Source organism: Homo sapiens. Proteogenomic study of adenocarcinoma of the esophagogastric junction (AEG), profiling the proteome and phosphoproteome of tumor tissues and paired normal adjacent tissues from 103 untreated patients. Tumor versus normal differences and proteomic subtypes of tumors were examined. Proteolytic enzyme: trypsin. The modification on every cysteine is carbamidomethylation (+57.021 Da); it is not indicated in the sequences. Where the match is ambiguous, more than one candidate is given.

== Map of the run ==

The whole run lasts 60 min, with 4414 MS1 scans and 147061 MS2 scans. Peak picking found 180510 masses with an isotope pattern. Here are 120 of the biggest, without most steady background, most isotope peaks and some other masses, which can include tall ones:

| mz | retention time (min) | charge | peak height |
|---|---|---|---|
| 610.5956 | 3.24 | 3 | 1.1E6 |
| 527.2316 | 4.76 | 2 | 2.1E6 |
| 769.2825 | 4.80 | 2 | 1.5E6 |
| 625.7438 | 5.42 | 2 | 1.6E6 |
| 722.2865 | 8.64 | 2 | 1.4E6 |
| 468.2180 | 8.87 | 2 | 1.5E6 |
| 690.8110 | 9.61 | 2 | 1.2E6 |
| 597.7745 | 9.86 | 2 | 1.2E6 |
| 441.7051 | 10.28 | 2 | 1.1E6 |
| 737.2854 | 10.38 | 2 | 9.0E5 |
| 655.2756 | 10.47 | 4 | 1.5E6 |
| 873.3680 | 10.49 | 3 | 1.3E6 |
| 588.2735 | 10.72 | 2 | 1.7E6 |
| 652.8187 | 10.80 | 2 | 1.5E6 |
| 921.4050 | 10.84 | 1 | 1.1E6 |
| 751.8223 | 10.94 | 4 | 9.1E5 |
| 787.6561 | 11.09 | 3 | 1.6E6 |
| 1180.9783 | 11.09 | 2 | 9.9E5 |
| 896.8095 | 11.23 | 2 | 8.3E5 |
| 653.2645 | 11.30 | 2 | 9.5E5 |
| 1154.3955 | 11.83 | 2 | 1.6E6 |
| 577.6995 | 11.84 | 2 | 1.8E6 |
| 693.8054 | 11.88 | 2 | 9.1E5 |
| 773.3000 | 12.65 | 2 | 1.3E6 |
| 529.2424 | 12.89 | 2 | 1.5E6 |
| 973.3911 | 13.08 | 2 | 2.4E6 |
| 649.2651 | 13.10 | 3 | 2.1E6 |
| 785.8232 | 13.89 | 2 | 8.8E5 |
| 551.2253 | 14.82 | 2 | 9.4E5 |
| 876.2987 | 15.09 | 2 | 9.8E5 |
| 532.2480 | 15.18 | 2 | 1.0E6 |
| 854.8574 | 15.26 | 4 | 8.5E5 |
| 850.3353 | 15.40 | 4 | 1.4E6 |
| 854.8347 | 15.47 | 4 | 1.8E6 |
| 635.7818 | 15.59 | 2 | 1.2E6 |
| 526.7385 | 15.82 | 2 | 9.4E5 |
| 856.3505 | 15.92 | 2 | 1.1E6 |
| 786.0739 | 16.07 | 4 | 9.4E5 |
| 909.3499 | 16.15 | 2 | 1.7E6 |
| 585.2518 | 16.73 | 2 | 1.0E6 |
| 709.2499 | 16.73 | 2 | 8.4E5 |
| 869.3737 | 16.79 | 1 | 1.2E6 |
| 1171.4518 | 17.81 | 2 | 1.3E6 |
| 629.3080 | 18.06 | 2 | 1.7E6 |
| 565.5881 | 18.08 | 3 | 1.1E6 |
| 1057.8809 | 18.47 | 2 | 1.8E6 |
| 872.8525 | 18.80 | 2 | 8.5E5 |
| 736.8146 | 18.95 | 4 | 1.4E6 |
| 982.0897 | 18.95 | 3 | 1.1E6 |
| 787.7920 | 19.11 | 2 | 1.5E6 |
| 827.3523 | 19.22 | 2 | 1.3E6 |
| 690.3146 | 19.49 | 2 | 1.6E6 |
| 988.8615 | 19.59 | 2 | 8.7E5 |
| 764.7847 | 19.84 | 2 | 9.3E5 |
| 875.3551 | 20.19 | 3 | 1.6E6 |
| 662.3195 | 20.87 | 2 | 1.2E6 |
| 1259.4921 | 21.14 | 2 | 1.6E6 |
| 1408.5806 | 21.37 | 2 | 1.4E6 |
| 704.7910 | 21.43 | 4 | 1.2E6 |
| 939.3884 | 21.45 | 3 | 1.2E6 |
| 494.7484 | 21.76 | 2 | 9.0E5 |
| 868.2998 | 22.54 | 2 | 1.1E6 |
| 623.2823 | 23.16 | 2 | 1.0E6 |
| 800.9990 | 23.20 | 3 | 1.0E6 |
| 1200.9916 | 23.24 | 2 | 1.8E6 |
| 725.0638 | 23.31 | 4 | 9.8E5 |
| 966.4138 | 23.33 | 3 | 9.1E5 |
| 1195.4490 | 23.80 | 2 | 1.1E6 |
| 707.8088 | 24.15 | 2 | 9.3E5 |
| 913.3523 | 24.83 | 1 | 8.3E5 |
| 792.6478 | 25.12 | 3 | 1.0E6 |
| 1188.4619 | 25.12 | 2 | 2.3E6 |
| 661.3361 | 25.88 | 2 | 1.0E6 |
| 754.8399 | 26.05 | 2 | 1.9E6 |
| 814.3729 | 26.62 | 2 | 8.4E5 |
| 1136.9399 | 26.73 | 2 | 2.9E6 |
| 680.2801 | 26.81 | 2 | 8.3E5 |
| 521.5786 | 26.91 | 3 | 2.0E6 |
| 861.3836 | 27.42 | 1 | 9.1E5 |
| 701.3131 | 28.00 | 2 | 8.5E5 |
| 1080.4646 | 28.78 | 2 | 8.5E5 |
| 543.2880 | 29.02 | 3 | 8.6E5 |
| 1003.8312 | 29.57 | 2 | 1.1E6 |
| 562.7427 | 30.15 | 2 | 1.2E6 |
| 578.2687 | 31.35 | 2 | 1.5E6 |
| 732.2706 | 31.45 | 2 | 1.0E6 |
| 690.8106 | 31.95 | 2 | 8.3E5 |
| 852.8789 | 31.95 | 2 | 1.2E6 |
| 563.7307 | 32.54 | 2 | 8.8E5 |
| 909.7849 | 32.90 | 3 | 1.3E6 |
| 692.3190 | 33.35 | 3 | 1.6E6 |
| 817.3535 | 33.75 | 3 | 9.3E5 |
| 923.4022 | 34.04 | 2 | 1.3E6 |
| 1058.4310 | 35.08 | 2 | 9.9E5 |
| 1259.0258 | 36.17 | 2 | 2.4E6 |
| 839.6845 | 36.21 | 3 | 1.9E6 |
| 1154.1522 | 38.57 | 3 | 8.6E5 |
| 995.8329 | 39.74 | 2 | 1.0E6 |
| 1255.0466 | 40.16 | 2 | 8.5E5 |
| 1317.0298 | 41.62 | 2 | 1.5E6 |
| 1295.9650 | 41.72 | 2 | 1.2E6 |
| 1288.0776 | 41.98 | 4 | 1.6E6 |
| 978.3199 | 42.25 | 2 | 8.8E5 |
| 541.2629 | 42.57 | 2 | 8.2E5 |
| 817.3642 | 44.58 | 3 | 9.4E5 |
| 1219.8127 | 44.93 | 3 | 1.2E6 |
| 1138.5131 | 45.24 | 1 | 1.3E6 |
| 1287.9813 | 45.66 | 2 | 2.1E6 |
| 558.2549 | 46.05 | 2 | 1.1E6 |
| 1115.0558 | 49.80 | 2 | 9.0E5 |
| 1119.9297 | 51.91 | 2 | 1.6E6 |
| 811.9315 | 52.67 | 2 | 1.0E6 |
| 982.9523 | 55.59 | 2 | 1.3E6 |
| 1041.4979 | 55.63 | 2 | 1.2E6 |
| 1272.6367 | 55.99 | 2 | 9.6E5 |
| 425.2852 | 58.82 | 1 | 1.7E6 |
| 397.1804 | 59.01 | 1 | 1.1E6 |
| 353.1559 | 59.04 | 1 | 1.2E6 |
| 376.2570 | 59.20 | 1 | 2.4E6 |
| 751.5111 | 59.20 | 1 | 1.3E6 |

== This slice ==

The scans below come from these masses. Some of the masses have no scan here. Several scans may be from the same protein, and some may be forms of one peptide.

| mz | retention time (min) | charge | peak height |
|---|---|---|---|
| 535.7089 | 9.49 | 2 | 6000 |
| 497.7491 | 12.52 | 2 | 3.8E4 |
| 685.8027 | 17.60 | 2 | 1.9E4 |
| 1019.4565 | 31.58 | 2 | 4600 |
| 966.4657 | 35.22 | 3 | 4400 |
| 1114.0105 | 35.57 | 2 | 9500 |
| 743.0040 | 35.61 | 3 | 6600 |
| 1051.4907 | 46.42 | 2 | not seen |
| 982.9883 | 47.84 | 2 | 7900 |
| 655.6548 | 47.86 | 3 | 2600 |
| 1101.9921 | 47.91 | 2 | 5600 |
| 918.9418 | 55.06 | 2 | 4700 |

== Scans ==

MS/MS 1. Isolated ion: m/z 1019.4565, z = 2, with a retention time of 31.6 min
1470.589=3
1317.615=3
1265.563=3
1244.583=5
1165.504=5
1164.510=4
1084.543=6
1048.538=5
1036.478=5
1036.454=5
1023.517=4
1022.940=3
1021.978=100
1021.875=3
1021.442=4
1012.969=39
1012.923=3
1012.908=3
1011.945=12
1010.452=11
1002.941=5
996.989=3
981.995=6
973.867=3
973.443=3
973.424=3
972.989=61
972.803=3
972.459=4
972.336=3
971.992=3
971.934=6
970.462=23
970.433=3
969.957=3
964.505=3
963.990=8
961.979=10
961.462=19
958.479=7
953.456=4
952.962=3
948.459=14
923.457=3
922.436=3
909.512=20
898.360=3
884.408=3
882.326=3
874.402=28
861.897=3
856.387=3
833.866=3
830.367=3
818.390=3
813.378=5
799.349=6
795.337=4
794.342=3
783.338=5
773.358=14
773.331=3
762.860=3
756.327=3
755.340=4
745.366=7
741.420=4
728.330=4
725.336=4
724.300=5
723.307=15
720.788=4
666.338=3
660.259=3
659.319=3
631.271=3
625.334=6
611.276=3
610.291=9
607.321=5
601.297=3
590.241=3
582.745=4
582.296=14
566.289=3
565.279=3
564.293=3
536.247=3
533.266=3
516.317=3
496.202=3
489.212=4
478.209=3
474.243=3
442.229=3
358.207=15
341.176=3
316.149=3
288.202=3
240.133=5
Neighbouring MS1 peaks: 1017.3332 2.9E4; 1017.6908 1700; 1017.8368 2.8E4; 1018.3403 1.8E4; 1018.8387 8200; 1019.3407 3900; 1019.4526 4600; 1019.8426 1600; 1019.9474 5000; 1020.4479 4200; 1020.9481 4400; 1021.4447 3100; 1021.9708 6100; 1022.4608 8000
Candidate peptides:
1) LSGNTHYTPLCAPTS(+79.97)PNK	highly likely
2) LSGNTHYTPLCAPT(+79.97)SPNK	less likely
The site of the modification is ambiguous.
Assignments, taking the likeliest candidate:
- 240.133: b3-H2O
- 341.176: y3-NH3
- 358.207: y3
- 582.296: a6
- 610.291: b6
- 625.334: y6-H3PO4
- 723.307: y6
- 745.366: a7
- 755.340: b7-H2O
- 756.327: b7-NH3
- 773.358: b7
- 783.338: y13++
- 794.342: y7
- 833.866: y14++
- 856.387: b8-H2O
- 874.402: b8
- 953.456: b9-H2O
- 970.462: precursor-H3PO4++
- 1010.452: precursor-H2O++
- 1084.543: b10
- 1164.510: y10
- 1165.504: y10 13C
- 1244.583: b11
- 1265.563: y11

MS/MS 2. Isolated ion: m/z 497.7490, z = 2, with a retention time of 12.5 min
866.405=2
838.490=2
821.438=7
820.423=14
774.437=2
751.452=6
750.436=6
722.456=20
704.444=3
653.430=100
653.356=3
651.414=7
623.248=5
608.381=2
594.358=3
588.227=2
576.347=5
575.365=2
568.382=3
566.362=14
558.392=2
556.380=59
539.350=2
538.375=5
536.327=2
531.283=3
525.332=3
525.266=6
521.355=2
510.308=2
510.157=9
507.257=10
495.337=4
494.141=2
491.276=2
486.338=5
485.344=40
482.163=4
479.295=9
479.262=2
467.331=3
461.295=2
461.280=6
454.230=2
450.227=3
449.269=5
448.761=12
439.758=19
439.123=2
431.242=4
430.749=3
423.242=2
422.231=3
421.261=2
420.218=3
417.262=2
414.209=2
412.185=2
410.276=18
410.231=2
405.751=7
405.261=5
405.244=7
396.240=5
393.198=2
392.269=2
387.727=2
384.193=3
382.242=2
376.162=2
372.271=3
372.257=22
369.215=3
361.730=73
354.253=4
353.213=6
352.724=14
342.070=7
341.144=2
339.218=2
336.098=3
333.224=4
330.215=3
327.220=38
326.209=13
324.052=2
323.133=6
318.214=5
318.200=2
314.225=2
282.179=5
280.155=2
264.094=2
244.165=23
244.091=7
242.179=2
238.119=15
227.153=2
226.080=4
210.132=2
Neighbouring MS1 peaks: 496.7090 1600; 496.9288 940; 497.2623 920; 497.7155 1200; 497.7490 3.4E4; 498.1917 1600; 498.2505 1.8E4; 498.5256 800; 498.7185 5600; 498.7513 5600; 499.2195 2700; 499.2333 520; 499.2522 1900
Candidate peptides:
1) SSS(+79.97)PALKPK	almost certain
Assignments:
- 244.091: b3-H3PO4
- 244.165: y2
- 282.179: int PAL
- 327.220: y6++
- 341.144: b4-H3PO4
- 342.070: b3
- 361.730: y7-H3PO4++
- 372.257: y3
- 405.244: y8-H3PO4++
- 410.276: int PALK
- 412.185: b5-H3PO4
- 439.123: b4
- 448.761: precursor-H3PO4++
- 454.230: y8++
- 467.331: y4-H2O
- 482.163: a5
- 485.344: y4
- 510.157: b5
- 525.266: b6-H3PO4
- 539.350: y5-NH3
- 556.380: y5
- 623.248: b6
- 653.356: b7-H3PO4
- 653.430: y6
- 722.456: y7-H3PO4
- 820.423: y7

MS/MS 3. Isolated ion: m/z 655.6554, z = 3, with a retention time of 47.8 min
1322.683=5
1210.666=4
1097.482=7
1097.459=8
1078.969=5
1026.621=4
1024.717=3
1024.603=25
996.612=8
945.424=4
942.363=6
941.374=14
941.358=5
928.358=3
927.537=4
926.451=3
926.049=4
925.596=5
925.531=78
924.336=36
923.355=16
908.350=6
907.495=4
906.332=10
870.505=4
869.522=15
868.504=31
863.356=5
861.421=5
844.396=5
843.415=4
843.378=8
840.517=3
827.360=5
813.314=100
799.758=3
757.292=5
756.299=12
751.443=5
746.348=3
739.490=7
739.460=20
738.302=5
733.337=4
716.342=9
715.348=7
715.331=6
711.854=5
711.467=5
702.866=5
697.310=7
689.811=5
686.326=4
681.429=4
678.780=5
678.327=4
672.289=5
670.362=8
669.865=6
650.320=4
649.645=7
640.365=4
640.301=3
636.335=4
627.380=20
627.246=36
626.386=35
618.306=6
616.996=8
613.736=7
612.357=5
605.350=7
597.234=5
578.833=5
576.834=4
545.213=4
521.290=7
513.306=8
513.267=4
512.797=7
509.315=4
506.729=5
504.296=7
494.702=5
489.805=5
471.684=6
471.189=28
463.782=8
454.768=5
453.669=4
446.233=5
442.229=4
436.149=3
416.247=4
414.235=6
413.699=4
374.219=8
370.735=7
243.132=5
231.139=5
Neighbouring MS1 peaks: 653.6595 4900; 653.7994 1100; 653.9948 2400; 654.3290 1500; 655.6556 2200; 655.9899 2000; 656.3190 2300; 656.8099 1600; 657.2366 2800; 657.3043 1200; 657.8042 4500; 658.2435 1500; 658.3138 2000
Candidate peptides:
1) KGVDLLLEGVQGESS(+79.97)PTR	more likely than not
2) KGVDLLLEGVQGES(+79.97)SPTR	less likely
3) KGVDLLLEGVQGESSPT(+79.97)R	less likely
The site of the modification is ambiguous.
Assignments, taking the likeliest candidate:
- 243.132: int LE
- 471.189: y8++
- 504.296: b10-NH3++
- 512.797: b10++
- 513.306: b5
- 576.834: b11++
- 605.350: b12++
- 626.386: b6
- 627.246: y5
- 649.645: precursor-H2O+++
- 669.865: b13++
- 670.362: b13++ 13C
- 715.331: y7-H3PO4
- 739.460: b7
- 756.299: y6
- 813.314: y7
- 840.517: a8
- 868.504: b8
- 923.355: y8-H2O
- 924.336: y8-NH3
- 925.531: b9
- 941.374: y8
- 996.612: a10
- 1024.603: b10
- 1097.459: y10

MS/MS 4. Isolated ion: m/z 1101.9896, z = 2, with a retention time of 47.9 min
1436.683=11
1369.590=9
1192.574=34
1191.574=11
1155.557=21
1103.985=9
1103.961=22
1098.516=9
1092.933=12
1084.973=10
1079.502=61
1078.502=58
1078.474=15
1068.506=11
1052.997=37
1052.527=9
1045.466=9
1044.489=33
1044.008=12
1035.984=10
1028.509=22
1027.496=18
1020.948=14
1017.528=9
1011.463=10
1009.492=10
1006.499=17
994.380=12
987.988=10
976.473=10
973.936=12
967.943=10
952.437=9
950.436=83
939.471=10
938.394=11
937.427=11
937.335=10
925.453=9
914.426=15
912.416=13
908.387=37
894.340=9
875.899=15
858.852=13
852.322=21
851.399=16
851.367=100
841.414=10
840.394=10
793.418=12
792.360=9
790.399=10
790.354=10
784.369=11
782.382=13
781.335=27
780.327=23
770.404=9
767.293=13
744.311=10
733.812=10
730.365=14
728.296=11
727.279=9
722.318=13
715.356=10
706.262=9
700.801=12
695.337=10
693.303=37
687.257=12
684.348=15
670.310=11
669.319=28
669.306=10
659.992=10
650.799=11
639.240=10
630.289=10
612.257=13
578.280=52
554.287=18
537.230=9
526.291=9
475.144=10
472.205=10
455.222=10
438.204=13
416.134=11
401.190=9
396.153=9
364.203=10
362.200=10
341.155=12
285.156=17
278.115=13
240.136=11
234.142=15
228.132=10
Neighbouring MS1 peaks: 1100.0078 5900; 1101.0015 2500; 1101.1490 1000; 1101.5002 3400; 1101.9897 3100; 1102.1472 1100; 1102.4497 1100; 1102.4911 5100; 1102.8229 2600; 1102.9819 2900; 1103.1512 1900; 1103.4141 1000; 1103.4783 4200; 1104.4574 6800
Candidate peptides:
1) GLNLS(+79.97)SDSSALGAVASDSEQSK	about even
2) GLNLSS(+79.97)DSSALGAVASDSEQSK	about even
The site of the modification is ambiguous.
Assignments, taking the likeliest candidate:
- 228.132: int GAV
- 234.142: y2
- 285.156: b3
- 362.200: y3
- 554.287: b6-H3PO4
- 578.280: y5
- 669.319: b7-H3PO4
- 693.303: y6
- 767.293: b7
- 780.327: y7
- 851.367: y8
- 914.426: b10-H3PO4
- 950.436: y9
- 967.943: y20-H3PO4++
- 994.380: b10-H2O
- 1027.496: b11-H3PO4
- 1052.997: precursor-H3PO4++
- 1078.502: y11
- 1079.502: y11 13C
- 1155.557: b13-H3PO4
- 1191.574: y12
- 1436.683: y15

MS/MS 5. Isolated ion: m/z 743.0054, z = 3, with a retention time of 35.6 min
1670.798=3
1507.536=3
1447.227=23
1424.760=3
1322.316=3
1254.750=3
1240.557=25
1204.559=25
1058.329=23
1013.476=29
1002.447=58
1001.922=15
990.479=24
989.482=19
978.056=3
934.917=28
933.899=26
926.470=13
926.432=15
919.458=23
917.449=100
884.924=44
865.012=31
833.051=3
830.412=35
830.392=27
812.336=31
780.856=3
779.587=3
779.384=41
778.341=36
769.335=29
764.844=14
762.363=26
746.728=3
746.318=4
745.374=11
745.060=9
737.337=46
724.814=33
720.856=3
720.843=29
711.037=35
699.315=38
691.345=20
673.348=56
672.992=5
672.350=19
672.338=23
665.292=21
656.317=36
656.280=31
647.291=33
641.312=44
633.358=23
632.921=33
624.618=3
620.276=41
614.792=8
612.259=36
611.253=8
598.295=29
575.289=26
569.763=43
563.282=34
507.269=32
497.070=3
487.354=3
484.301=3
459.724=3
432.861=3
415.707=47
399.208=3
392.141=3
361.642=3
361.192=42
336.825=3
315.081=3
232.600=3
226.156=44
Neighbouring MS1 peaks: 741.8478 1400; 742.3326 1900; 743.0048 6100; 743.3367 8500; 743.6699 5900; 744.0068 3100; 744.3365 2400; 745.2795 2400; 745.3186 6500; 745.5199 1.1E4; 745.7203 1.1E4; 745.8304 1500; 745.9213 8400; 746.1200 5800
Candidate peptides:
1) PKPNPPS(+79.97)PENTASSAPVDWR	more likely than not
Assignments:
- 226.156: b2
- 361.192: y2
- 415.707: y7++
- 575.289: y4
- 620.276: b11++
- 647.291: b12-NH3++
- 672.350: y5
- 699.315: b13++
- 737.337: precursor-NH3+++
- 769.335: b15-H2O++
- 778.341: b15++
- 830.412: y7
- 884.924: b18-H3PO4++
- 917.449: y8
- 926.470: b9-H3PO4
- 933.899: b18++

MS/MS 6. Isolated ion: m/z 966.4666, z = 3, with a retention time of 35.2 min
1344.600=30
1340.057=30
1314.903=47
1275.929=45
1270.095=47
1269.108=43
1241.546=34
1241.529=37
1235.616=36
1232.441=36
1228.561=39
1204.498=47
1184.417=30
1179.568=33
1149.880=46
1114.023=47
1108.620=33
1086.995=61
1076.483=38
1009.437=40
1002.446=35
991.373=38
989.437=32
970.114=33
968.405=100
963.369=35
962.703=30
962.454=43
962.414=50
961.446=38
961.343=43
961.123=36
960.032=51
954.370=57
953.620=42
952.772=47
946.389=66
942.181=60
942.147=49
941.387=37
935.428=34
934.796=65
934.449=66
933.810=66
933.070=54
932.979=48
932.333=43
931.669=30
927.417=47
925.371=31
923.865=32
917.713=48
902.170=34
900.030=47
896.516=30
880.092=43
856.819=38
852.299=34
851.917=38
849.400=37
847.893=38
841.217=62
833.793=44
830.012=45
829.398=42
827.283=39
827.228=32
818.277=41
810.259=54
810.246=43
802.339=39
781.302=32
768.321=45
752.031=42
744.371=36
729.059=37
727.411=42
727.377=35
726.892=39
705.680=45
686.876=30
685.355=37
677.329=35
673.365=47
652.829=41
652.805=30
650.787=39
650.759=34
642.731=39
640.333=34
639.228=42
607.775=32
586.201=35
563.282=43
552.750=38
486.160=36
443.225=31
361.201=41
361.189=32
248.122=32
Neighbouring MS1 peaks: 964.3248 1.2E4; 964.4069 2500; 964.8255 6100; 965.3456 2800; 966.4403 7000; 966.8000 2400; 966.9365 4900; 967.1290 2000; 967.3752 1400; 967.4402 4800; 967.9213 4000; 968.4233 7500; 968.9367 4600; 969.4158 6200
Candidate peptides:
1) SSSPALKPKPNPPSPENTAS(+79.97)SAPVDWR	less likely
2) SSSPALKPKPNPPSPENTASS(+79.97)APVDWR	less likely
3) SSSPALKPKPNPPSPENT(+79.97)ASSAPVDWR	less likely
4) SSSPALKPKPNPPS(+79.97)PENTASSAPVDWR	less likely
The site of the modification is ambiguous.
Assignments, taking the likeliest candidate:
- 361.201: y2
- 896.516: b9
- 933.810: precursor-H3PO4+++
- 1114.023: y20++
- 1269.108: b25++

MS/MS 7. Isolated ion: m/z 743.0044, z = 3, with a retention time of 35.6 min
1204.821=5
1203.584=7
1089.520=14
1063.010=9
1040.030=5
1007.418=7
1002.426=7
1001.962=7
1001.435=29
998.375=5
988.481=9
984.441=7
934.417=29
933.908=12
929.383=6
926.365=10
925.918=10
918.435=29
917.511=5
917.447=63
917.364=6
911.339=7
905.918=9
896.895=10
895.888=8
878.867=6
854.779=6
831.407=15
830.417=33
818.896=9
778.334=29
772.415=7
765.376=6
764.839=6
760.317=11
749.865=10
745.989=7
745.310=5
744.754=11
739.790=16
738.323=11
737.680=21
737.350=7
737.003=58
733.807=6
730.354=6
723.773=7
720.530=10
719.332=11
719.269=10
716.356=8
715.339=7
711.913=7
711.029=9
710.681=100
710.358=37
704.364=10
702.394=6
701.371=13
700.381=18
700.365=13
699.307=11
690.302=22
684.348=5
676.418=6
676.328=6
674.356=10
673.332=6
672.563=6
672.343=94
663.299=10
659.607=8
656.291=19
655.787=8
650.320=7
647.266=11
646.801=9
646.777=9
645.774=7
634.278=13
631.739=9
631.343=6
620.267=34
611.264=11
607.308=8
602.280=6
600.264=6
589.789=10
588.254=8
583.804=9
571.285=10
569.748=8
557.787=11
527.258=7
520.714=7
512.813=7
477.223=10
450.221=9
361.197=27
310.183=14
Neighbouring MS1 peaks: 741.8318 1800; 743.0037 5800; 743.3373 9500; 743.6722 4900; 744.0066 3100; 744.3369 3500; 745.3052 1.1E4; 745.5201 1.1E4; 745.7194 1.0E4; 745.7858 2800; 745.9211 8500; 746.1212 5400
Candidate peptides:
1) PKPNPPS(+79.97)PENTASSAPVDWR	almost certain
Assignments:
- 361.197: y2
- 450.221: y8-H2O++
- 569.748: b10++
- 571.285: b11-H3PO4++
- 600.264: int PENTAS
- 602.280: y11++
- 611.264: b11-H2O++
- 620.267: b11++
- 646.777: b12-H2O++
- 647.266: b12-NH3++
- 650.320: b13-H3PO4++
- 655.787: b12++
- 672.343: y5
- 690.302: b13-H2O++
- 699.307: b13++
- 700.381: b7-H3PO4
- 710.358: precursor-H3PO4+++
- 715.339: y13++
- 733.807: b14-H2O++
- 737.003: precursor-H2O+++
- 778.334: b15++
- 830.417: y7
- 895.888: y16++
- 917.447: y8
- 933.908: b18++
- 988.481: y9
- 1001.435: y18++
- 1007.418: b9-NH3
- 1089.520: y10
- 1203.584: y11

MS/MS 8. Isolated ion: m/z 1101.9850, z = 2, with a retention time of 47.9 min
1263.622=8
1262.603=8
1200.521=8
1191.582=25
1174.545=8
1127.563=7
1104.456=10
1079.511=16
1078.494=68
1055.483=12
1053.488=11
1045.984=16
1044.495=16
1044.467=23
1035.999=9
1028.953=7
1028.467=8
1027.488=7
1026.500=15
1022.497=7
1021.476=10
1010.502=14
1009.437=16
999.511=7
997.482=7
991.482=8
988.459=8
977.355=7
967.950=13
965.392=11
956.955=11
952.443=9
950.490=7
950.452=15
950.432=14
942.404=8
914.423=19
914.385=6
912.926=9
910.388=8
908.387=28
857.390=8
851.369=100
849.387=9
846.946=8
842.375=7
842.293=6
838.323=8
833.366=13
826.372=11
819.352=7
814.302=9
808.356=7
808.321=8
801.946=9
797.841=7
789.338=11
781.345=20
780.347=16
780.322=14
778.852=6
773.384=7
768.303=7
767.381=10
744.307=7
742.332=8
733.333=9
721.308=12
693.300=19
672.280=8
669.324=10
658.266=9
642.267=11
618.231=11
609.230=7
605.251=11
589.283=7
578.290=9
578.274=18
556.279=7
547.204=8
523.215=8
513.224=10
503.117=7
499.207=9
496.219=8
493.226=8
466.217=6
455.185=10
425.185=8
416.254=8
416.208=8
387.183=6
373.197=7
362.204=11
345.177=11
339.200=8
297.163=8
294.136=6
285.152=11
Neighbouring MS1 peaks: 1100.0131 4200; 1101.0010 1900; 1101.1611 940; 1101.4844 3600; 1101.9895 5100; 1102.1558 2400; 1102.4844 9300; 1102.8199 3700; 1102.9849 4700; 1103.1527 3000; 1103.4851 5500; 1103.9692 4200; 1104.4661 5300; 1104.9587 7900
Candidate peptides:
1) GLNLSS(+79.97)DSSALGAVASDSEQSK	less likely
2) GLNLS(+79.97)SDSSALGAVASDSEQSK	less likely
3) GLNLSSDS(+79.97)SALGAVASDSEQSK	less likely
4) GLNLSSDSS(+79.97)ALGAVASDSEQSK	less likely
The site of the modification is ambiguous.
Assignments, taking the likeliest candidate:
- 285.152: b3
- 345.177: y3-NH3
- 362.204: y3
- 578.274: y5
- 669.324: b7-H3PO4
- 693.300: y6
- 780.322: y7
- 833.366: y8-H2O
- 851.369: y8
- 914.423: b10-H3PO4
- 950.452: y9
- 967.950: y20-H3PO4++
- 1021.476: y10
- 1027.488: b11-H3PO4
- 1078.494: y11
- 1174.545: y12-NH3
- 1191.582: y12
- 1262.603: y13

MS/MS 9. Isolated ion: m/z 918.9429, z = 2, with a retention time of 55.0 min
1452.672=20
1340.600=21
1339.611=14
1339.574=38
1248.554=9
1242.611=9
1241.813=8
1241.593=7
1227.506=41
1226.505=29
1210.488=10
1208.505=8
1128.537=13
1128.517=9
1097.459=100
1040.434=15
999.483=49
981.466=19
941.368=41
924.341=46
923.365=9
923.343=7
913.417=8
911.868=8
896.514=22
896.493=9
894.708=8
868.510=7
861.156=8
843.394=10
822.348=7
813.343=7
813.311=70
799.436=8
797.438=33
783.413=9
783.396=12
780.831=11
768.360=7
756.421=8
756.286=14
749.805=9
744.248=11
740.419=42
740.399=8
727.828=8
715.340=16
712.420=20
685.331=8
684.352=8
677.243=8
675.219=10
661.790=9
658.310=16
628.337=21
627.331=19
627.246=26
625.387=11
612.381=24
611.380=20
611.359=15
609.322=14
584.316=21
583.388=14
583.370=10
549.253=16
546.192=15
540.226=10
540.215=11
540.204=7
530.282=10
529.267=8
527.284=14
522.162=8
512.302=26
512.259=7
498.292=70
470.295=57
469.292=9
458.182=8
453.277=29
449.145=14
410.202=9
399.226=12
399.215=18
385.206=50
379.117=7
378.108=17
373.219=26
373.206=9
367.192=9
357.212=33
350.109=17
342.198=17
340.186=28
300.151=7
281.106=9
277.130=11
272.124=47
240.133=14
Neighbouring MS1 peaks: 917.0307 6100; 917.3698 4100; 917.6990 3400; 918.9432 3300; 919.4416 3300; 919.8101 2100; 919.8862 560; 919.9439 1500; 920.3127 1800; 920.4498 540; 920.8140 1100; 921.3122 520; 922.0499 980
Candidate peptides:
1) GVDLLLEGVQGESS(+79.97)PTR	highly likely
Assignments:
- 272.124: b3
- 357.212: a4
- 367.192: b4-H2O
- 373.219: y3
- 385.206: b4
- 470.295: a5
- 498.292: b5
- 529.267: y5-H3PO4
- 540.215: y4
- 540.226: y10-H2O++
- 611.380: b6
- 627.246: y5
- 658.310: y6-H3PO4
- 661.790: y12-NH3++
- 712.420: a7
- 715.340: y7-H3PO4
- 740.419: b7
- 756.286: y6
- 797.438: b8
- 813.311: y7
- 843.394: y8-H3PO4
- 868.510: a9
- 896.514: b9
- 923.365: y8-H2O
- 924.341: y8-NH3
- 941.368: y8
- 999.483: y10-H3PO4
- 1040.434: y9
- 1097.459: y10
- 1128.537: y11-H3PO4
- 1208.505: y11-H2O
- 1226.505: y11
- 1227.506: y11 13C
- 1241.593: y12-H3PO4
- 1339.574: y12
- 1452.672: y13

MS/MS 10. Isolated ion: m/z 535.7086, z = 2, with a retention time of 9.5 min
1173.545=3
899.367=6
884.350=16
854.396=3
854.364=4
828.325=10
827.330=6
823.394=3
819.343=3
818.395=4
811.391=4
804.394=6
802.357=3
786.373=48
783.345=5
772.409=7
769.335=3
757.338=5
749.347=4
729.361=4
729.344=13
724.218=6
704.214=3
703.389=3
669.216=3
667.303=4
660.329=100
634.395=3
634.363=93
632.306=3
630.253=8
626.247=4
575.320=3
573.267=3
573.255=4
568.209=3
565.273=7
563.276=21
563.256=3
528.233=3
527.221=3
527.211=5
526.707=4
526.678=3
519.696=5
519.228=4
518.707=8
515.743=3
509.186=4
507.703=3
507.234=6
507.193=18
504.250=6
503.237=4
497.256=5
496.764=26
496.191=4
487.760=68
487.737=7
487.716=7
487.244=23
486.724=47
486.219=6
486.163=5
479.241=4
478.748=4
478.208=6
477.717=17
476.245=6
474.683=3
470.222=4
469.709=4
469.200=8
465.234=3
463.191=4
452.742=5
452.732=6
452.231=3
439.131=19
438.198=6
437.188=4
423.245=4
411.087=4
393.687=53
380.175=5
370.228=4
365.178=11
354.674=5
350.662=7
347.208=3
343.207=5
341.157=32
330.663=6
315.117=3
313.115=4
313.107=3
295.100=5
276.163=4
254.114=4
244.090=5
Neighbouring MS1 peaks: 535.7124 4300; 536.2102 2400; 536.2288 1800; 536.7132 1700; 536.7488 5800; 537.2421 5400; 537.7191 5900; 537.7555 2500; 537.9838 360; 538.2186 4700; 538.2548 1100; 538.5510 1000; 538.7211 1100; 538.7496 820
Candidate peptides:
1) GEGS(+79.97)PSEATR	almost certain
Assignments:
- 244.090: b3
- 276.163: y2
- 313.115: b4-H3PO4
- 330.663: y6++
- 347.208: y3
- 365.178: y7-H3PO4++
- 393.687: y8-H3PO4++
- 411.087: b4
- 476.245: y4
- 486.219: int PSEAT
- 486.724: precursor-H3PO4++
- 507.193: y9++
- 526.707: precursor-H2O++
- 527.211: precursor-H2O++ 13C
- 563.276: y5
- 626.247: b7-H3PO4
- 660.329: y6
- 724.218: b7
- 729.344: y7-H3PO4
- 786.373: y8-H3PO4
- 827.330: y7
- 884.350: y8

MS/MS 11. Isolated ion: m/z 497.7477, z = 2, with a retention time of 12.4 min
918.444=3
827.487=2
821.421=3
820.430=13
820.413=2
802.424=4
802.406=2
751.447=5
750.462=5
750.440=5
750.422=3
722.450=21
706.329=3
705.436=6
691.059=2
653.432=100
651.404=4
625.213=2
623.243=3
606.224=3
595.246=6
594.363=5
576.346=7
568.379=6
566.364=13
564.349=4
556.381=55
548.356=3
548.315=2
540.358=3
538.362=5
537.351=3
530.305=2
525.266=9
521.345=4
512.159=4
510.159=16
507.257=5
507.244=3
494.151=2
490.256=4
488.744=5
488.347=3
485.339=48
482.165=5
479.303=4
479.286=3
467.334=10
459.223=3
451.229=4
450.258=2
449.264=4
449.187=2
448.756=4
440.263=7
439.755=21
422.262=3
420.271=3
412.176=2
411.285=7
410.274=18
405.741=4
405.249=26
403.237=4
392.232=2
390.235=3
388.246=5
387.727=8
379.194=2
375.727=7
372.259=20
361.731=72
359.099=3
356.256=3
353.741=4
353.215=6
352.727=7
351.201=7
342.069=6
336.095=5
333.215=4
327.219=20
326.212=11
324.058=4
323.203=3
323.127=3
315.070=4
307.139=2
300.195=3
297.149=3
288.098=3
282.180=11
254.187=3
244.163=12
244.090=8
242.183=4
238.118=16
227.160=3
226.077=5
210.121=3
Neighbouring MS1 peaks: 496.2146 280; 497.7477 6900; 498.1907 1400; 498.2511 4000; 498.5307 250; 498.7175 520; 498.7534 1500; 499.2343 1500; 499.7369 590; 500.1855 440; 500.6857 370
The same precursor as scan 2 and at about the same time. Shared peaks include that scan's b6, y2, y3, y4, y5, y6, y6++ and y7.
Candidate peptides:
1) SSS(+79.97)PALKPK	almost certain
Assignments:
- 242.183: int LK
- 244.090: b3-H3PO4
- 244.163: y2
- 282.180: int PAL
- 324.058: b3-H2O
- 327.219: y6++
- 336.095: int S(+79.97)PA
- 342.069: b3
- 361.731: y7-H3PO4++
- 372.259: y3
- 405.249: y8-H3PO4++
- 410.274: int PALK
- 412.176: b5-H3PO4
- 448.756: precursor-H3PO4++
- 467.334: y4-H2O
- 482.165: a5
- 485.339: y4
- 488.744: precursor-H2O++
- 510.159: b5
- 525.266: b6-H3PO4
- 556.381: y5
- 595.246: a6
- 623.243: b6
- 653.432: y6
- 722.450: y7-H3PO4
- 802.424: y7-H2O
- 820.430: y7

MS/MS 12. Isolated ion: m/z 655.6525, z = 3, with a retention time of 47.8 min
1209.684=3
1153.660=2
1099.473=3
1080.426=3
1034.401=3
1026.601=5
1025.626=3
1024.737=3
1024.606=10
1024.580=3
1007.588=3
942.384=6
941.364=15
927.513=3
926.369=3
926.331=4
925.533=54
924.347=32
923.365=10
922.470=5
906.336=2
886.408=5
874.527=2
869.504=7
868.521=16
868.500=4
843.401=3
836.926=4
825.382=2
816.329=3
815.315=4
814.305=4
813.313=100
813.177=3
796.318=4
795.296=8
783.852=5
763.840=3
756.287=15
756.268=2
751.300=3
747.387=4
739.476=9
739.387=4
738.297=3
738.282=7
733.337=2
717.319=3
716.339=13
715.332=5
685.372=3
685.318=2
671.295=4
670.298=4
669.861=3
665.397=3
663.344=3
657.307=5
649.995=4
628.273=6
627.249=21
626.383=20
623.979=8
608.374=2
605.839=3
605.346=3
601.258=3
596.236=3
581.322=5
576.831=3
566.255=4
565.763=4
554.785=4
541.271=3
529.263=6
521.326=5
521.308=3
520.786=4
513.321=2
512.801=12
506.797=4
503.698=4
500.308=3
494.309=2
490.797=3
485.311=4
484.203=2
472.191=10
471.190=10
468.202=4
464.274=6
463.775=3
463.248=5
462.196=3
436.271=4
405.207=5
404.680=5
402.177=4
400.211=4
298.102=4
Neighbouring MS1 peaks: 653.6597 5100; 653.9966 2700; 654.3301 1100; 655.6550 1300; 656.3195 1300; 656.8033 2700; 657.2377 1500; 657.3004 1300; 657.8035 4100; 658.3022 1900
Relative to scan 9, this peptide measures about 128.06 Da heavier. Recurring here: scan 9's y5, y6, y7 and y8.
Candidate peptides:
1) KGVDLLLEGVQGESS(+79.97)PTR	more likely than not
2) KGVDLLLEGVQGESSPT(+79.97)R	less likely
3) KGVDLLLEGVQGES(+79.97)SPTR	less likely
The site of the modification is ambiguous.
Assignments, taking the likeliest candidate:
- 400.211: b4
- 471.190: y8++
- 512.801: b10++
- 529.263: y5-H3PO4
- 576.831: b11++
- 605.346: b12++
- 608.374: b6-H2O
- 626.383: b6
- 627.249: y5
- 649.995: precursor-NH3+++
- 669.861: b13++
- 670.298: y12++
- 715.332: y7-H3PO4
- 738.282: y6-H2O
- 739.476: b7
- 756.287: y6
- 795.296: y7-H2O
- 813.313: y7
- 843.401: y8-H3PO4
- 868.521: b8
- 923.365: y8-H2O
- 924.347: y8-NH3
- 925.533: b9
- 941.364: y8
- 1007.588: b10-NH3
- 1024.606: b10
- 1080.426: y10-NH3
- 1209.684: b12

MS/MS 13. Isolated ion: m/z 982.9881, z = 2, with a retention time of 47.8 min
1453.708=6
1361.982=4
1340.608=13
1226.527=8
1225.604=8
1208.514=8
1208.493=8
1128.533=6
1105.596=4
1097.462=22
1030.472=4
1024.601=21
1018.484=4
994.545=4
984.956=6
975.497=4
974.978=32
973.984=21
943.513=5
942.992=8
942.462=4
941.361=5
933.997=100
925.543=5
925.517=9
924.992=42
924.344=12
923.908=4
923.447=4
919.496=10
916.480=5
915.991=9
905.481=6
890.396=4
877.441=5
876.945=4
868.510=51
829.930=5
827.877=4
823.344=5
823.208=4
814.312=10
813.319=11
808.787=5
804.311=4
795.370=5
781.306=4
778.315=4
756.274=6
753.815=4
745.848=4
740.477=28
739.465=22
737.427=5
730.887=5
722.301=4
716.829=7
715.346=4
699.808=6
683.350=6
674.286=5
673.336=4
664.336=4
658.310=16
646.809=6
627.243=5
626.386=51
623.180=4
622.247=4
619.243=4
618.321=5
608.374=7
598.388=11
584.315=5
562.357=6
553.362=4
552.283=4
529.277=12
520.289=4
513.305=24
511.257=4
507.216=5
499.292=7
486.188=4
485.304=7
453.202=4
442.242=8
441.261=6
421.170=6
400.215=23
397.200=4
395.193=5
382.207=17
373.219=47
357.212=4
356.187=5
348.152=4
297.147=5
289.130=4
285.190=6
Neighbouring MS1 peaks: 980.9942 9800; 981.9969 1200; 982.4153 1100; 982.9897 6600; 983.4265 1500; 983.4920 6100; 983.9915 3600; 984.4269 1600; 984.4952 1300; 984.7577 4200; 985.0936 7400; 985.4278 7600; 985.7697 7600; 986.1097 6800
Compared with scan 9, this peptide measures about 128.09 Da heavier. Recurring here: that scan's y3, y5, y7, y8, y10 and y11. Moved by the same mass: that scan's b3 to 400.215 (b4 here), b4 to 513.305 (b5 here), b5 to 626.386 (b6 here), b6 to 739.465 (b7 here), b7 to 868.510 (b8 here).
Candidate peptides:
1) KGVDLLLEGVQGESS(+79.97)PTR	highly likely
Assignments:
- 285.190: b3
- 356.187: y3-NH3
- 373.219: y3
- 382.207: b4-H2O
- 400.215: b4
- 442.242: y4-H3PO4
- 485.304: a5
- 513.305: b5
- 529.277: y5-H3PO4
- 598.388: a6
- 608.374: b6-H2O
- 626.386: b6
- 627.243: y5
- 658.310: y6-H3PO4
- 715.346: y7-H3PO4
- 739.465: b7
- 813.319: y7
- 868.510: b8
- 924.344: y8-NH3
- 925.543: b9
- 933.997: precursor-H3PO4++
- 941.361: y8
- 942.462: y9-H3PO4
- 973.984: precursor-H2O++
- 1024.601: b10
- 1097.462: y10
- 1128.533: y11-H3PO4
- 1208.493: y11-H2O
- 1226.527: y11

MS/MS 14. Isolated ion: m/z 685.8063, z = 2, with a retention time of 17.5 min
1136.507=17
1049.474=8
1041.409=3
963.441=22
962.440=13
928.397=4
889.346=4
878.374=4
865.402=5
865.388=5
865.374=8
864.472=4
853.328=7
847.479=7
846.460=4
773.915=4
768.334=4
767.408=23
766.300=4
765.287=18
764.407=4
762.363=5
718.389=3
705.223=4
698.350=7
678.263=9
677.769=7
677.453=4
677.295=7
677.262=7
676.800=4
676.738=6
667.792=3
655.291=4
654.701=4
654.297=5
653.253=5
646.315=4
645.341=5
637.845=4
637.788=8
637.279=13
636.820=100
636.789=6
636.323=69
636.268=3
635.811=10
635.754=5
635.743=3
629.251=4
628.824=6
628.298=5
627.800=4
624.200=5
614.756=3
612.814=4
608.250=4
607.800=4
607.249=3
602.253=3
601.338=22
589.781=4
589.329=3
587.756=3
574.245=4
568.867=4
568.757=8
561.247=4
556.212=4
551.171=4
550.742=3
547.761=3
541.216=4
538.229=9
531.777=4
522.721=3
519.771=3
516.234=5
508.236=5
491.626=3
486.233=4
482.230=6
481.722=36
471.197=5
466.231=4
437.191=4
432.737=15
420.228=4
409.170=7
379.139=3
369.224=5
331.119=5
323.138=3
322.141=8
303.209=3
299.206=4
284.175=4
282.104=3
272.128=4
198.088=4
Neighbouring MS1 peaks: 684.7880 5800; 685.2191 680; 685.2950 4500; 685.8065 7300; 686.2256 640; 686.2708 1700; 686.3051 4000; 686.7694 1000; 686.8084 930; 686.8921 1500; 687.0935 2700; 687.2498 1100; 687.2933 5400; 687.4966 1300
Candidate peptides:
1) SFSSPPS(+79.97)PSNKR	almost certain
Assignments:
- 303.209: y2
- 322.141: b3
- 409.170: b4
- 432.737: y8-H3PO4++
- 481.722: y8++
- 516.234: y9-H2O++
- 519.771: y10-H3PO4++
- 568.757: y10++
- 601.338: y5
- 636.820: precursor-H3PO4++
- 676.800: precursor-H2O++
- 677.295: precursor-NH3++
- 767.408: y7-H3PO4
- 768.334: y6
- 864.472: y8-H3PO4
- 865.388: y7
- 962.440: y8
- 1049.474: y9
- 1136.507: y10

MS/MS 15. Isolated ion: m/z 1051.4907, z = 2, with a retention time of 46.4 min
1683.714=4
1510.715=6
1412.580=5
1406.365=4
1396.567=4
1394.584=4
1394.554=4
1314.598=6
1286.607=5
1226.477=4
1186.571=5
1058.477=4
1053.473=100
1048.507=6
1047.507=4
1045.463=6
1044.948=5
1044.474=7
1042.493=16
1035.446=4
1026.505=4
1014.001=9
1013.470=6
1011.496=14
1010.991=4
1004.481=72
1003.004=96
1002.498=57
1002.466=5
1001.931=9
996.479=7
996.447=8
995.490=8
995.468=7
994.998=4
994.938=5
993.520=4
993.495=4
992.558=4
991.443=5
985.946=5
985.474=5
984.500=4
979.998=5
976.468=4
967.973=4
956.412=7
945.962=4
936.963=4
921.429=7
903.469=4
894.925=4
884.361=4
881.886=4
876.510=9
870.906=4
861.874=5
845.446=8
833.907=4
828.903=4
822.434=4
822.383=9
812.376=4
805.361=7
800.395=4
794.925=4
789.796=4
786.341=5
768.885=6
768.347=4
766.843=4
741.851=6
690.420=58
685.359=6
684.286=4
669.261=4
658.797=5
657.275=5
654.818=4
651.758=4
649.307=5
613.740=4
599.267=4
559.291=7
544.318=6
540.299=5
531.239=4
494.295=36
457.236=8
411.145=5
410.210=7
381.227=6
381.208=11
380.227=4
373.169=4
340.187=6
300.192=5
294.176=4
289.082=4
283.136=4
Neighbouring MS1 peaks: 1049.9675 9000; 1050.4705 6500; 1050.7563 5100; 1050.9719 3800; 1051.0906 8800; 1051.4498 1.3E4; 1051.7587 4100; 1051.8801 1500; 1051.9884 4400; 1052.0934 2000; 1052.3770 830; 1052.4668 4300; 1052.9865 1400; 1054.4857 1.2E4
Candidate peptides:
1) AQDTISRGS(+79.97)DDSVPVISFK	about even
2) AQDTIS(+79.97)RGSDDSVPVISFK	less likely
The site of the modification is ambiguous.
Assignments, taking the likeliest candidate:
- 294.176: y2
- 300.192: int VIS
- 381.208: y3
- 494.295: y4
- 599.267: b6-NH3
- 613.740: b11++
- 657.275: y12-NH3++
- 690.420: y6
- 794.925: y15-H3PO4++
- 812.376: b8-NH3
- 845.446: y16-H3PO4++
- 876.510: y8
- 1002.498: precursor-H3PO4++
- 1003.004: precursor-H3PO4++ 13C
- 1013.470: b10-H3PO4
- 1042.493: precursor-H2O++
- 1226.477: b11
- 1314.598: b13-H3PO4
- 1394.554: b13-H2O
- 1412.580: b13
- 1510.715: b15-H3PO4

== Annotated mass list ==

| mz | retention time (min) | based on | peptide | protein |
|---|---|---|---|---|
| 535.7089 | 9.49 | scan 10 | GEGS(+79.97)PSEATR | C6orf132 |
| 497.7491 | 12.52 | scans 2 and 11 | SSS(+79.97)PALKPK | C6orf132 |
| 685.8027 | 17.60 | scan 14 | SFSSPPS(+79.97)PSNKR | C6orf132 |
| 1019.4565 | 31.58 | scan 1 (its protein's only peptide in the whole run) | LSGNTHYTPLCAPTS(+79.97)PNK (site uncertain) | C2CD3 (rests on one peptide) |
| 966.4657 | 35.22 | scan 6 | SSSPALKPKPNPPSPENTAS(+79.97)SAPVDWR (only a guess) | C6orf132, if the peptide is right |
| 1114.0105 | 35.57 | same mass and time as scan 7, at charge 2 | PKPNPPS(+79.97)PENTASSAPVDWR | C6orf132 |
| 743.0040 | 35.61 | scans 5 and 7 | PKPNPPS(+79.97)PENTASSAPVDWR | C6orf132 |
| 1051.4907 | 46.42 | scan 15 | AQDTISRGS(+79.97)DDSVPVISFK (site uncertain) | RPS6KC1 |
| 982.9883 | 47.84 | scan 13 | KGVDLLLEGVQGESS(+79.97)PTR | RPS6KC1 |
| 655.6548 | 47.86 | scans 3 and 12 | KGVDLLLEGVQGESS(+79.97)PTR (site uncertain) | RPS6KC1 |
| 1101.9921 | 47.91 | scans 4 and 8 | GLNLS(+79.97)SDSSALGAVASDSEQSK (site uncertain) | RPS6KC1 |
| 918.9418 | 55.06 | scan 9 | GVDLLLEGVQGESS(+79.97)PTR | RPS6KC1 |

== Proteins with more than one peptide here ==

- Scans 2, 7, 10, 11 and 14: 4 peptides of Uncharacterized protein C6orf132 (C6orf132, Q5T0Z8). These scans cover residues 436-462, 733-742 and 963-974 of its 1188 residues. Scans 5 and 6 may belong here too.
- Scans 3, 4, 8, 9, 12, 13 and 15: 4 peptides of Ribosomal protein S6 kinase delta-1 (RPS6KC1, Q96S38). These scans cover residues 194-215, 268-285 and 656-674 of its 1066 residues.